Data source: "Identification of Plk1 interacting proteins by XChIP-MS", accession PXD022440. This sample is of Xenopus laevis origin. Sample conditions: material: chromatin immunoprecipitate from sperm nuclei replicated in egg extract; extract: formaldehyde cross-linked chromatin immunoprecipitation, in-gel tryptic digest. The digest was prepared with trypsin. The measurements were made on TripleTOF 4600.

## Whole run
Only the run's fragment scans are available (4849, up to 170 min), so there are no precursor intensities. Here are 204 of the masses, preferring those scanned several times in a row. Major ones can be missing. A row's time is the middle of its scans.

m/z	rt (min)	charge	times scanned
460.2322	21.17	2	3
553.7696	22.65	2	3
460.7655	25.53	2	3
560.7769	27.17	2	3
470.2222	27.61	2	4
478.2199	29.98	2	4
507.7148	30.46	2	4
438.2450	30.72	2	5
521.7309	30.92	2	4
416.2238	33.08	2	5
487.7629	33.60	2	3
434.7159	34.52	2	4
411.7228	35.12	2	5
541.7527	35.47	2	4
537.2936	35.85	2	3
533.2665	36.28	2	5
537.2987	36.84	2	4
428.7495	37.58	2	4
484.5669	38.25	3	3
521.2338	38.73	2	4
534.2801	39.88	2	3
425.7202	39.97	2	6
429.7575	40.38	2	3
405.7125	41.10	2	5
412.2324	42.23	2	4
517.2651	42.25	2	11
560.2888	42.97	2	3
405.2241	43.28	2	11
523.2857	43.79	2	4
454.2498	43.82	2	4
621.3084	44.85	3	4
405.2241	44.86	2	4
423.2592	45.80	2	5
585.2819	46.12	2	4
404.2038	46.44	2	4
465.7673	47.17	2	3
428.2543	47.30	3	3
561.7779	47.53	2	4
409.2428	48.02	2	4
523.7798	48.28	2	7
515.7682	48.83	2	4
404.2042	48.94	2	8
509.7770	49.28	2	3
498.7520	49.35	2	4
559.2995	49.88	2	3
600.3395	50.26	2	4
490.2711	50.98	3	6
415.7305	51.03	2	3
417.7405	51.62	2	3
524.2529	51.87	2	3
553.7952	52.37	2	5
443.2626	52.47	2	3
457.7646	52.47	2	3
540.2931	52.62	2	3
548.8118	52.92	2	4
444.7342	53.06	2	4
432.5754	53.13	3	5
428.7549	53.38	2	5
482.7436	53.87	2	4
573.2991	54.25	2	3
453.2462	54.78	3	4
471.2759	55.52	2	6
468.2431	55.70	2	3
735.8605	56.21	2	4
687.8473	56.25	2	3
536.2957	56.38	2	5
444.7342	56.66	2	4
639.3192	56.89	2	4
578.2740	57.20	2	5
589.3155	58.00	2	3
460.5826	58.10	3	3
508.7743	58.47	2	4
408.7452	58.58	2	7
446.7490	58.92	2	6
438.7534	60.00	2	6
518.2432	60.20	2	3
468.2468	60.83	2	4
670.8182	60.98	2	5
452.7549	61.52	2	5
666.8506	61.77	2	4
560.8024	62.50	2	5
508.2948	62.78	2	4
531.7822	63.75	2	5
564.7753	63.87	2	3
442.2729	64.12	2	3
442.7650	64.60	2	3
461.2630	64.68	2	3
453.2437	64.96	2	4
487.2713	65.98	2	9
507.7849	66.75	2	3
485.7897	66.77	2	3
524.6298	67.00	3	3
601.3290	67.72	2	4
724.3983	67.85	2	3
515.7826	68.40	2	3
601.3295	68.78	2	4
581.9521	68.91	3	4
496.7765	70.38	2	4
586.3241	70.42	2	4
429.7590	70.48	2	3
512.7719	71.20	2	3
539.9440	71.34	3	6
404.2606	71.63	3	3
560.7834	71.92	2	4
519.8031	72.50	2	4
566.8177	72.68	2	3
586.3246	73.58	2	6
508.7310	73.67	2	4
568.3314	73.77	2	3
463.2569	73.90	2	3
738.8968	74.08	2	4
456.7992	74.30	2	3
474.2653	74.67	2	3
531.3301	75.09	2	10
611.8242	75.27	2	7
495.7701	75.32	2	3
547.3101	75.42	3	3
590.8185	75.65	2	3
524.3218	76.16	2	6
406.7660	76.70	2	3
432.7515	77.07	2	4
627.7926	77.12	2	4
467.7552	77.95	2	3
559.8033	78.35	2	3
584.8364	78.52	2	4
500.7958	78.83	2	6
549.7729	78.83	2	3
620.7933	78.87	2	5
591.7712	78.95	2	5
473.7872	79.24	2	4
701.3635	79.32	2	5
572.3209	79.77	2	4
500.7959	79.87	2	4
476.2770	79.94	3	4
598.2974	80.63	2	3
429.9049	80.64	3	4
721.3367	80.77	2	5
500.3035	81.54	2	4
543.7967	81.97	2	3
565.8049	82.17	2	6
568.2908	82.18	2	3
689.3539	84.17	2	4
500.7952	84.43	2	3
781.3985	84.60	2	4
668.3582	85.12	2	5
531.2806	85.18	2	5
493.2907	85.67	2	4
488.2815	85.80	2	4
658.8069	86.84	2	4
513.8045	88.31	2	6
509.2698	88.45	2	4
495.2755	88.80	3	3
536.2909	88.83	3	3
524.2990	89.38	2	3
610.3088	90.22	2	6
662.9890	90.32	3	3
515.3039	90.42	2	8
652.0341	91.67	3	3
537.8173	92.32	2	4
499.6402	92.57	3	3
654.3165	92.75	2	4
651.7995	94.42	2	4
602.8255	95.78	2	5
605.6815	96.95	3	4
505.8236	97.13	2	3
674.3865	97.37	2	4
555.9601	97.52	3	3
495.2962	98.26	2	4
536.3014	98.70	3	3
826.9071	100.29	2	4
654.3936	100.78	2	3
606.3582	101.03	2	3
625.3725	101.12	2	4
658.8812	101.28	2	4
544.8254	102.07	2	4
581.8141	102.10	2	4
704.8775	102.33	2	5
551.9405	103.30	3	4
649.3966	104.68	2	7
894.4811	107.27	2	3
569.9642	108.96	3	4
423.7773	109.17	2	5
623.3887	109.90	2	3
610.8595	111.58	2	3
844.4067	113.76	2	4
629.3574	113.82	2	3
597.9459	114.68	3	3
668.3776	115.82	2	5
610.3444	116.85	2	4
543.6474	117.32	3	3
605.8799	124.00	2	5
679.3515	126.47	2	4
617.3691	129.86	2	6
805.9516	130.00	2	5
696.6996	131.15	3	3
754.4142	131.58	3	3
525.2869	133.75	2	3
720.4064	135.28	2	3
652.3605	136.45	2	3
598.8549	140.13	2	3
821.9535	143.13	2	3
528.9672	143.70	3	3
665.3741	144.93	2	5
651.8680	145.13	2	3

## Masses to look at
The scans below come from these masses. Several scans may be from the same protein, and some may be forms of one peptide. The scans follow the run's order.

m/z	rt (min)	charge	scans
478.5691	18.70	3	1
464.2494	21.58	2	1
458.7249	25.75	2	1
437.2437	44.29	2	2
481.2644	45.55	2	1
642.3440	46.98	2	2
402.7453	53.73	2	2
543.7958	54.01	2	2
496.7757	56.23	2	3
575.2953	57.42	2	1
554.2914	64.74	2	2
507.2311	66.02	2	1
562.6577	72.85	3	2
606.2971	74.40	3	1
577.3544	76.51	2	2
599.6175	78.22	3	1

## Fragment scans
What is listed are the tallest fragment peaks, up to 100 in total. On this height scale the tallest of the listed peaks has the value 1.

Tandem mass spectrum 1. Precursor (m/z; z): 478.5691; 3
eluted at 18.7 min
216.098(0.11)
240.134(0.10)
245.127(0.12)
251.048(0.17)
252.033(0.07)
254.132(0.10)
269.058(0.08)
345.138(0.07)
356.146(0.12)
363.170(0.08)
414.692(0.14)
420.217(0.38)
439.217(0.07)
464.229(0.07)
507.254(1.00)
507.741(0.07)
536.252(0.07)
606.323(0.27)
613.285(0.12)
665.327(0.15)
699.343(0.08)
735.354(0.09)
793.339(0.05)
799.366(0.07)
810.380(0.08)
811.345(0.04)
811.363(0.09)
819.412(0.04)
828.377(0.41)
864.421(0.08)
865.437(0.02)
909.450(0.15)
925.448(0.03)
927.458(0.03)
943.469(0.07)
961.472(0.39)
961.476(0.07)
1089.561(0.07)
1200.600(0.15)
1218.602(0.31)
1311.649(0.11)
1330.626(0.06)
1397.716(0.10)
What each peak is: 216.098 is b(2); 245.127 is y(2)-NH3; 254.132 is y(5)²⁺; 345.138 is b(3); 356.146 is int(PEE); 414.692 is b(7)²⁺; 420.217 is y(4); 464.229 is b(8)²⁺; 507.254 is y(5); 507.741 is b(9)²⁺; 536.252 is b(10)²⁺; 606.323 is y(6); 665.327 is y(12)-NH3²⁺; 699.343 is b(6); 735.354 is y(7); 811.345 is b(7)-NH3; 828.377 is b(7); 864.421 is y(8); 927.458 is b(8); 961.472 is y(9); 1089.561 is y(10); 1200.600 is y(11)-H2O; 1218.602 is y(11)
Candidate peptides:
1) SQEKPEEVSGTSR (99%)

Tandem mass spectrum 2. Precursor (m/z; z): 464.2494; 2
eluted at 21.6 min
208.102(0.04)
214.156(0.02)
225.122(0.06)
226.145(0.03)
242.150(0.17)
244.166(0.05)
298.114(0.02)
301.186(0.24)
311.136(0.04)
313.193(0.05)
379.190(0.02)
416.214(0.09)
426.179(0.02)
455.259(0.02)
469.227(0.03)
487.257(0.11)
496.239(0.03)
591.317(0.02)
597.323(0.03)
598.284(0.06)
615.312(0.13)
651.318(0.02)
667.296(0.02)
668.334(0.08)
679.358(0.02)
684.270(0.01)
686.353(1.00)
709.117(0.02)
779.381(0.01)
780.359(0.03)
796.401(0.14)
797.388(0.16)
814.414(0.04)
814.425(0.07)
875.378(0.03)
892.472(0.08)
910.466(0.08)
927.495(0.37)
What each peak is: 214.156 is a(2); 225.122 is b(2)-NH3; 242.150 is b(2); 244.166 is y(2); 301.186 is y(3); 313.193 is b(3); 416.214 is y(4); 487.257 is y(5); 598.284 is y(6)-NH3; 615.312 is y(6); 667.296 is b(7)-NH3; 668.334 is y(7)-H2O; 686.353 is y(7); 796.401 is y(8)-H2O; 797.388 is y(8)-NH3; 814.414 is y(8); 927.495 is p
Candidate peptides:
1) LQAQADGPK (99%)

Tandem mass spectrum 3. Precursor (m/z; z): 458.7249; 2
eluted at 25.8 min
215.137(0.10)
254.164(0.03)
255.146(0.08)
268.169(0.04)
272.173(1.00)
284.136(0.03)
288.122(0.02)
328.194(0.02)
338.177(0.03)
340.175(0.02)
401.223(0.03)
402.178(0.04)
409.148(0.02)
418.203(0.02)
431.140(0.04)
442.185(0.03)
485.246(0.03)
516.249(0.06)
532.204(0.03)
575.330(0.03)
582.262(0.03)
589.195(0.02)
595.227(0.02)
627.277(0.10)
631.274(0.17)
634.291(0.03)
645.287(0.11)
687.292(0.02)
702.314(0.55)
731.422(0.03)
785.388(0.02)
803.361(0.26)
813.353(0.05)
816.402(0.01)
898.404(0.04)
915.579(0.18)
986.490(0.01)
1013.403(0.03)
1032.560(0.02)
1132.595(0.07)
What each peak is: 215.137 is b(2); 254.164 is y(2)-H2O; 255.146 is y(2)-NH3; 268.169 is b(3)-H2O; 272.173 is y(2); 288.122 is int(TAD); 402.178 is y(7)²⁺; 516.249 is y(4); 627.277 is b(6)-H2O; 631.274 is y(5); 645.287 is b(6); 702.314 is y(6); 803.361 is y(7)
Candidate peptides:
1) LTADEDPR (99%)

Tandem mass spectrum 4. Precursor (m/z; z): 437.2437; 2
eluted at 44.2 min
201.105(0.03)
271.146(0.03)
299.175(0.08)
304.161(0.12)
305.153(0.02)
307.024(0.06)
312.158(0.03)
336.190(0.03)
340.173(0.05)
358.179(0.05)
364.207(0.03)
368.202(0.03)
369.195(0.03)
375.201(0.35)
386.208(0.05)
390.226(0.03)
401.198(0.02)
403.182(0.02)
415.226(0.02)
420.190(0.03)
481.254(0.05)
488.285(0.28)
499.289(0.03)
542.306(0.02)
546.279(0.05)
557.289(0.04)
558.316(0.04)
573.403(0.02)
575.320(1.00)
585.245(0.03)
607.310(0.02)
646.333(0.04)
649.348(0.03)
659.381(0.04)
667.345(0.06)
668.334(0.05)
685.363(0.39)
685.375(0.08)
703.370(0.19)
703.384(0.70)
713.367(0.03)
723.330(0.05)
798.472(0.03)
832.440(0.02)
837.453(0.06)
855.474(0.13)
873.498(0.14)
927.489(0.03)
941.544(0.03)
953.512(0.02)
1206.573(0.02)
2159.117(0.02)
What each peak is: 299.175 is b(3); 304.161 is y(2); 358.179 is y(3)-NH3; 368.202 is b(4)-H2O; 375.201 is y(3); 386.208 is b(4); 488.285 is y(4); 499.289 is b(5); 575.320 is y(5); 685.363 is y(6)-H2O; 703.370 is y(6)
Candidate peptides:
1) GLQSLAER (99%)

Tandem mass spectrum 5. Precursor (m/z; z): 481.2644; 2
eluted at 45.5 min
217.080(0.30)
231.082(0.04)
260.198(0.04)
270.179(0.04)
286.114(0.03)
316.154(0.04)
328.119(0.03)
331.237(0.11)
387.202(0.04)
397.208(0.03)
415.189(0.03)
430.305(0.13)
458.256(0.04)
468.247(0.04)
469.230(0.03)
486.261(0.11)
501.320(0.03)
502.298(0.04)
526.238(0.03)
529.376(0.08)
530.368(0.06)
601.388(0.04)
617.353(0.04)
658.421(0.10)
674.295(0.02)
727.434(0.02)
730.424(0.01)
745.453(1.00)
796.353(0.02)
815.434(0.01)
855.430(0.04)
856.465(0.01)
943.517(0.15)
What each peak is: 217.080 is b(2); 260.198 is y(2); 316.154 is int(SEV); 331.237 is y(3); 430.305 is y(4); 529.376 is y(5); 658.421 is y(6); 727.434 is y(7)-H2O; 745.453 is y(7); 815.434 is b(8)
Candidate peptides:
1) SESEVVAIK (99%)

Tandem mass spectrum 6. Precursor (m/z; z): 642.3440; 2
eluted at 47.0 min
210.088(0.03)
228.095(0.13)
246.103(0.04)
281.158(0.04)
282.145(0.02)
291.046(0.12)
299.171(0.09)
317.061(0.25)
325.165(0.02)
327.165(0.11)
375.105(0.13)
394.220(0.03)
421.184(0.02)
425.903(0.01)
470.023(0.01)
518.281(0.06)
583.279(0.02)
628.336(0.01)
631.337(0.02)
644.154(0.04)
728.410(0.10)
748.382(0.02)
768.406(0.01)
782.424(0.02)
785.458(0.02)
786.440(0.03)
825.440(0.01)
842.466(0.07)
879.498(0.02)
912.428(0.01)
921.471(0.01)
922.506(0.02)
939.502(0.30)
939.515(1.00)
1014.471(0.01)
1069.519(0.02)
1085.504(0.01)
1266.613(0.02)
What each peak is: 228.095 is b(3)-H2O; 327.165 is b(4)-H2O; 728.410 is y(7); 768.406 is y(8)-NH3; 939.502 is y(10)
Candidate peptides:
1) GSTVPGGPIGGQTR (60%)

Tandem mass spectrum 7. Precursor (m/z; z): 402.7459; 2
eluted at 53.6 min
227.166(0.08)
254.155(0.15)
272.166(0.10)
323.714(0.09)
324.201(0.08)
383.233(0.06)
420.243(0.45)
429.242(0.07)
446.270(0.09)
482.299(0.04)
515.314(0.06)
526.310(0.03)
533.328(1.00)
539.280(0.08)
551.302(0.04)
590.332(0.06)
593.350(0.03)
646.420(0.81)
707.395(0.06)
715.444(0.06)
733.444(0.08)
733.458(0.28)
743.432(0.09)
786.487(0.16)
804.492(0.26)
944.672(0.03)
What each peak is: 254.155 is b(3)-H2O; 323.714 is y(6)²⁺; 420.243 is y(4); 515.314 is y(5)-H2O; 533.328 is y(5); 646.420 is y(6); 715.444 is y(7)-H2O; 733.444 is y(7)
Candidate peptides:
1) ASLLSSVK (99%)

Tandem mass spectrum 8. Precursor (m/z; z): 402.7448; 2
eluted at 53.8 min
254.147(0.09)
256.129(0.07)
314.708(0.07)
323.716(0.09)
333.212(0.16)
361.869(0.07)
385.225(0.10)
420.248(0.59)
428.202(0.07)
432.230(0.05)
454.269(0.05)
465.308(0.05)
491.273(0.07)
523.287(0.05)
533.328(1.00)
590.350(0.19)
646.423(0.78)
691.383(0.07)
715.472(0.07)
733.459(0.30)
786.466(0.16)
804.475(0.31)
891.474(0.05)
The same precursor as scan 7 and at about the same time. Shared peaks include scan 7's y(4), y(5), y(6), y(6)²⁺ and y(7).
What each peak is: 254.147 is b(3)-H2O; 314.708 is y(6)-H2O²⁺; 323.716 is y(6)²⁺; 333.212 is y(3); 420.248 is y(4); 454.269 is b(5)-H2O; 533.328 is y(5); 646.423 is y(6); 733.459 is y(7)
Candidate peptides:
1) ASLLSSVK (99%)

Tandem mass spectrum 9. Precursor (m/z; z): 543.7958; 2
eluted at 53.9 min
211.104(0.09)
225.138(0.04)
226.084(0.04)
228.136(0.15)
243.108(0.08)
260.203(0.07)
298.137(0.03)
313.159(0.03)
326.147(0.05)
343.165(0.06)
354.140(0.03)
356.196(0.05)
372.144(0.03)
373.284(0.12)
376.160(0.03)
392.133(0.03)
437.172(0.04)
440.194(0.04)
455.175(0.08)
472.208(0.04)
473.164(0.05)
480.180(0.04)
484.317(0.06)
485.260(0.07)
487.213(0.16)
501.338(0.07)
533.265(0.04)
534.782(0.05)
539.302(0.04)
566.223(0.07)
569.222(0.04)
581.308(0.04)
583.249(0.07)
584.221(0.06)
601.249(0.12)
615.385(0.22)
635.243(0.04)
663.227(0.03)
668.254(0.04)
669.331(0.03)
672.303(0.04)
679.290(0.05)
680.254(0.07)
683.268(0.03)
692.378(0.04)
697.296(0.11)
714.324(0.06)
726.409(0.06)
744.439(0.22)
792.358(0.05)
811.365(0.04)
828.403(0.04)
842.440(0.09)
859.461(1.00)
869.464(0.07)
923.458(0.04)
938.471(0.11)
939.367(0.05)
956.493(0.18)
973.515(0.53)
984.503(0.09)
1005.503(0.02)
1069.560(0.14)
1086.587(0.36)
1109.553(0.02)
What each peak is: 228.136 is b(2); 260.203 is y(2); 343.165 is b(3); 356.196 is int(NQL); 373.284 is y(3); 472.208 is b(4); 473.164 is int(NDEN); 484.317 is y(4)-NH3; 501.338 is y(4); 569.222 is b(5)-NH3; 615.385 is y(5); 744.439 is y(6); 842.440 is y(7)-NH3; 859.461 is y(7); 923.458 is b(8)-NH3; 973.515 is y(8); 1086.587 is p
Candidate peptides:
1) LNDENQLLK (99%)

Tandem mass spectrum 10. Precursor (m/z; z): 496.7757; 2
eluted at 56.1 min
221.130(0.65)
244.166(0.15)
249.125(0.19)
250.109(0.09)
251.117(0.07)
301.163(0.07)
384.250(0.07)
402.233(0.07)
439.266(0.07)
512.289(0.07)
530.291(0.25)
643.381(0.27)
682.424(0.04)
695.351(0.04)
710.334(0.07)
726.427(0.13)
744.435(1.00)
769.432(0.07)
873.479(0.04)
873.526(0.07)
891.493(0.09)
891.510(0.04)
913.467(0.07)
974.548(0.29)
What each peak is: 221.130 is a(2); 244.166 is y(2); 249.125 is b(2); 402.233 is y(4); 512.289 is y(5)-H2O; 530.291 is y(5); 643.381 is y(6); 726.427 is y(7)-H2O; 744.435 is y(7); 873.479 is y(8)-H2O; 891.493 is y(8)
Candidate peptides:
1) TFTIQGTPK (99%)

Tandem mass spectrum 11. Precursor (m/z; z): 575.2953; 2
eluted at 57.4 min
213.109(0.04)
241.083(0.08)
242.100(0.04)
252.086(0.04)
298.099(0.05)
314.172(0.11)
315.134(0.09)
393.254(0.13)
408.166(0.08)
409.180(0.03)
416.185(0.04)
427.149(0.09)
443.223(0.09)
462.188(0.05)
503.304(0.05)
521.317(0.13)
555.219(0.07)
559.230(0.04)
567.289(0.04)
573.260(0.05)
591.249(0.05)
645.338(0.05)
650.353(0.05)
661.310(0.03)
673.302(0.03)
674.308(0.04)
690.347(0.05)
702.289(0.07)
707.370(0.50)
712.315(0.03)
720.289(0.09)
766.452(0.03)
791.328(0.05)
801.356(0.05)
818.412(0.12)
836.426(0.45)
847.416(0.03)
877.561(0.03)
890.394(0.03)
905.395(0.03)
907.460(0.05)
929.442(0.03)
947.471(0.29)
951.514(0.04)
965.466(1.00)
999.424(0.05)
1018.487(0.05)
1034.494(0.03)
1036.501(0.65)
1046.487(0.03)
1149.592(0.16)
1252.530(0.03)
What each peak is: 314.172 is b(3); 315.134 is int(GEQ); 393.254 is y(3); 443.223 is b(4); 503.304 is y(4)-H2O; 521.317 is y(4); 650.353 is y(5); 690.347 is y(6)-NH3; 707.370 is y(6); 818.412 is y(7)-H2O; 836.426 is y(7); 947.471 is y(8)-H2O; 965.466 is y(8); 1018.487 is y(9)-H2O; 1036.501 is y(9); 1149.592 is p
Candidate peptides:
1) LAEEGEQFVK (99%)

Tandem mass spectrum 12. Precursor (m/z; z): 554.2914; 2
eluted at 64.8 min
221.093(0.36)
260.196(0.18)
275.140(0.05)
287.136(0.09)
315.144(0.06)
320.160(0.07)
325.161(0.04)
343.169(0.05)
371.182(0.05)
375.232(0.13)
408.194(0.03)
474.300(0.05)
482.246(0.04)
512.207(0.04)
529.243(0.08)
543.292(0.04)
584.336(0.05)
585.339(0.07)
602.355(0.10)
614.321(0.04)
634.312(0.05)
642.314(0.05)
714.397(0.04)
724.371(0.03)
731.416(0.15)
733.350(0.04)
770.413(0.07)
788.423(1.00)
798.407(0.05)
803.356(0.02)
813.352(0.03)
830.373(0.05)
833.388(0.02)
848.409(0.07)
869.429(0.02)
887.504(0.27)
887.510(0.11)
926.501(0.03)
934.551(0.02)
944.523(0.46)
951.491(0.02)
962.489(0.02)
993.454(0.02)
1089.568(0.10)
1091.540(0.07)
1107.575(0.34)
What each peak is: 221.093 is b(2); 260.196 is y(2); 320.160 is b(3); 474.300 is y(4); 584.336 is y(5)-H2O; 602.355 is y(5); 733.350 is b(7); 770.413 is y(7)-H2O; 788.423 is y(7); 830.373 is b(8)-H2O; 926.501 is y(9)-H2O; 944.523 is y(9); 1107.575 is p
Candidate peptides:
1) YGVGEQVDLK (99%)

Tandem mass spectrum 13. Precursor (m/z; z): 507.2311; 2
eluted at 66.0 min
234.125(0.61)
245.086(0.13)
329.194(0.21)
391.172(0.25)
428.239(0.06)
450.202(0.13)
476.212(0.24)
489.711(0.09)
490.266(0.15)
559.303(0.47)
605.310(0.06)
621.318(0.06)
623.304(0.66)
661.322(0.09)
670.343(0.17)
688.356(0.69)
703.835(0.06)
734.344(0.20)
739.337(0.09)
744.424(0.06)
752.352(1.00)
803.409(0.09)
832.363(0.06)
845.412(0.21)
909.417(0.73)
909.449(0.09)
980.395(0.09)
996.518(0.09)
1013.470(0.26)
What each peak is: 234.125 is a(2); 329.194 is y(3); 450.202 is y(7)²⁺; 559.303 is y(5)-CH4SO; 623.304 is y(5); 752.352 is y(6)
Candidate peptides:
1) NFEFM[Oxidation]GPR (98%)

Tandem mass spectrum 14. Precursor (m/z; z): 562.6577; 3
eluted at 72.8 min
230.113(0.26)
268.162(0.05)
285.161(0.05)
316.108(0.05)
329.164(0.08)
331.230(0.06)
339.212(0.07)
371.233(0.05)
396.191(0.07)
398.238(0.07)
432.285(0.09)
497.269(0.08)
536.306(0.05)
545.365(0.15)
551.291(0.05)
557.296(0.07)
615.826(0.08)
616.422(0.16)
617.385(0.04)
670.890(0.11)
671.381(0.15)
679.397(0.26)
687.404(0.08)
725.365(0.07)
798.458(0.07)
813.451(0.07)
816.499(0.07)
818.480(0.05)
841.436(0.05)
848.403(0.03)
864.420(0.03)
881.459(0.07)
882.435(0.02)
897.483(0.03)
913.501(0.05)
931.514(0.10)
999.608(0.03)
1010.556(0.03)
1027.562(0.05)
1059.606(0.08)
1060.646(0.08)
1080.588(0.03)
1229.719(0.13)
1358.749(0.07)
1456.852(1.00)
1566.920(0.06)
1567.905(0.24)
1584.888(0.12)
What each peak is: 230.113 is b(2); 331.230 is y(3); 432.285 is y(4); 545.365 is y(5); 679.397 is y(13)²⁺; 798.458 is y(8)-H2O; 816.499 is y(8); 913.501 is y(9)-H2O; 931.514 is y(9); 1059.606 is y(10); 1229.719 is y(12); 1456.852 is y(14); 1584.888 is y(15)
Candidate peptides:
1) TQVQGIKDEAALTAIK (99%)

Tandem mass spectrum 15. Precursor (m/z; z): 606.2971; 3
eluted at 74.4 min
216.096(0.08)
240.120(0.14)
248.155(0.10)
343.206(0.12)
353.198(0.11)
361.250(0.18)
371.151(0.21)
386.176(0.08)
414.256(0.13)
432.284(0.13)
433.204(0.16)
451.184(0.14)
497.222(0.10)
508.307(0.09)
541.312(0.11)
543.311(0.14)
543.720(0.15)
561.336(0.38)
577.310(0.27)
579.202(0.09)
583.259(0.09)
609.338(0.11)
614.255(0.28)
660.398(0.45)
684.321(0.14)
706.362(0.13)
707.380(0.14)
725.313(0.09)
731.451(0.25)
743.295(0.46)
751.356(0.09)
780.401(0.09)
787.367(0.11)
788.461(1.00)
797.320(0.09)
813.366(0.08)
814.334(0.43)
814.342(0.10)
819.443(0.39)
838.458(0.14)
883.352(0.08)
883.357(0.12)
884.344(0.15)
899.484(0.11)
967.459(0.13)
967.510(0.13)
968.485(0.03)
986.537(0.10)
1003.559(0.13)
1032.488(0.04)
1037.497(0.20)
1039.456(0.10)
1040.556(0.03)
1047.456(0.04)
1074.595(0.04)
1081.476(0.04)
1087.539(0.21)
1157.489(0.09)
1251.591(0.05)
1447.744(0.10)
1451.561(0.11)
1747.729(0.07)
What each peak is: 361.250 is y(3); 432.284 is y(4); 561.336 is y(5); 614.255 is b(6); 660.398 is y(6); 743.295 is b(7); 788.461 is y(8); 814.334 is b(8); 883.352 is b(9)-H2O; 884.344 is b(9)-NH3; 986.537 is y(10)-NH3; 1003.559 is y(10); 1074.595 is y(11); 1157.489 is b(12)
Candidate peptides:
1) NPSGEEEASQGAVEALTK (90%)

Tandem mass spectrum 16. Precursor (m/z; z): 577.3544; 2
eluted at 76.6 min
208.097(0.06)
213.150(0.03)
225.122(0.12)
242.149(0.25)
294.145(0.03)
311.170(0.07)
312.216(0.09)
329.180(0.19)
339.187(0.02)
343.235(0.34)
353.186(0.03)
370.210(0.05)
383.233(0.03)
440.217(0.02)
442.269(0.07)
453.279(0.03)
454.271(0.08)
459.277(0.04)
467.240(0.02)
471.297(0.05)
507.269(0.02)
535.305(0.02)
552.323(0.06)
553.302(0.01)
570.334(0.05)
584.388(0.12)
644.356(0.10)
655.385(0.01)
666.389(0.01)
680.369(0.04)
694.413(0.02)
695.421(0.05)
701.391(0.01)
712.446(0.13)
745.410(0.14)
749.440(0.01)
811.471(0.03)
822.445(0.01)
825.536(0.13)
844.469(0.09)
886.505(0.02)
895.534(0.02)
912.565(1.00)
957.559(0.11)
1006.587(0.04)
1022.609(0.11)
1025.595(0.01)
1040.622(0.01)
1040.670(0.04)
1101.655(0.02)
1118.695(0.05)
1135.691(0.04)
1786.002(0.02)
What each peak is: 225.122 is b(2)-NH3; 242.149 is b(2); 311.170 is b(3)-H2O; 329.180 is b(3); 343.235 is y(3); 370.210 is int(QLQ); 442.269 is b(4); 454.271 is y(4)-NH3; 471.297 is y(4); 552.323 is b(5)-H2O; 553.302 is b(5)-NH3; 570.334 is b(5); 584.388 is y(5); 666.389 is b(6)-NH3; 695.421 is y(6)-NH3; 712.446 is y(6); 811.471 is b(7); 825.536 is y(7); 895.534 is y(8)-NH3; 912.565 is y(8); 1022.609 is y(9)-H2O; 1040.622 is y(9)
Candidate peptides:
1) LQSLQLQPVK (99%)

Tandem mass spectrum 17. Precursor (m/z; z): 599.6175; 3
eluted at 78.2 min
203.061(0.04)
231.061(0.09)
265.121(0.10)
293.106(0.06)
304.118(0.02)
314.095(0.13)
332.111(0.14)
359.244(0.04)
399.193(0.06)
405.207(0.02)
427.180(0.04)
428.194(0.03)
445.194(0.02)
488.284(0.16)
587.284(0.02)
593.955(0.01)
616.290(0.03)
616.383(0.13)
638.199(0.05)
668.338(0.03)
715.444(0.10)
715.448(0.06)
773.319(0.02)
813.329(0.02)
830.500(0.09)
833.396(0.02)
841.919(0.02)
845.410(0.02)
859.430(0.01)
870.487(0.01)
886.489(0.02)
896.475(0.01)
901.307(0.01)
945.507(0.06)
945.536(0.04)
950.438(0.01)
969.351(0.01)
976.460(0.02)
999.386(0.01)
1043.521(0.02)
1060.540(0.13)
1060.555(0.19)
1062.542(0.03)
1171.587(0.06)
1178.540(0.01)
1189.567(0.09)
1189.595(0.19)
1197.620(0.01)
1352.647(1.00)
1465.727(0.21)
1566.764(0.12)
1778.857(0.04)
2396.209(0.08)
What each peak is: 231.061 is b(2); 304.118 is a(3); 314.095 is b(3)-H2O; 332.111 is b(3); 359.244 is y(3); 427.180 is b(4)-H2O; 445.194 is b(4); 488.284 is y(4); 616.383 is y(5); 715.448 is y(6); 945.507 is y(8); 1043.521 is y(9)-NH3; 1060.540 is y(9); 1171.587 is y(10)-H2O; 1189.567 is y(10); 1352.647 is y(11); 1465.727 is y(12); 1566.764 is y(13)
Candidate peptides:
1) DDTIYEDDDVKEAIR (99%)

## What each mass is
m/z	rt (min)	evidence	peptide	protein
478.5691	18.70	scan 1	SQEKPEEVSGTSR	Kinesin-like protein (A0A8J0VK45)
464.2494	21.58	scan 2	LQAQADGPK	bcap31.L
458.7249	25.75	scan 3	LTADEDPR	Kinesin-like protein (A0A8J0VK45)
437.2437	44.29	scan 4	GLQSLAER	Kinesin-like protein (A0A8J0VK45)
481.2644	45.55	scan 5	SESEVVAIK	bcap31.L
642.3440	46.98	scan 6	GSTVPGGPIGGQTR (uncertain)	SURF1-like protein (A0A974C6S3), if the peptide is right
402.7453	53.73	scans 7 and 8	ASLLSSVK	Kinesin-like protein (A0A8J0VK45)
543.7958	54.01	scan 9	LNDENQLLK	Kinesin-like protein (A0A8J0VK45)
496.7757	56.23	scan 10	TFTIQGTPK	Kinesin-like protein (A0A8J0VK45)
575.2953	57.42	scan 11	LAEEGEQFVK	Sterol carrier protein 2-like (A0A8J1KJD2)
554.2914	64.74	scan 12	YGVGEQVDLK	bcap31.L
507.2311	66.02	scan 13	NFEFM[Oxidation]GPR	Kinesin-like protein (A0A8J0VK45)
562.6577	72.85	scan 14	TQVQGIKDEAALTAIK	Kinesin-like protein (A0A8J0VK45)
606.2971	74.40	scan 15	NPSGEEEASQGAVEALTK	Kinesin-like protein (A0A8J0VK45)
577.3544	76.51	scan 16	LQSLQLQPVK	Sterol carrier protein 2-like (A0A8J1KJD2)
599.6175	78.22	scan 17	DDTIYEDDDVKEAIR	uqcrb.S

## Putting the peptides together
- Scans 1, 3, 4, 7, 8, 9, 10, 13, 14 and 15: 9 peptides of Kinesin-like protein (XB5953084.L, A0A8J0VK45). These scans cover residues 174-182, 232-239, 377-384, 502-509, 665-682, 696-720, 732-739 and 794-806 of its 814 residues.
- Scans 2, 5 and 12: 3 peptides of Endoplasmic reticulum transmembrane protein (bcap31.L, Q6DFT8). These scans cover residues 73-82, 203-211 and 231-239 of its 244 residues.
- Scans 11 and 16: 2 peptides of Sterol carrier protein 2-like (LOC108715604, A0A8J1KJD2). These scans cover residues 37-46 and 128-137 of its 140 residues.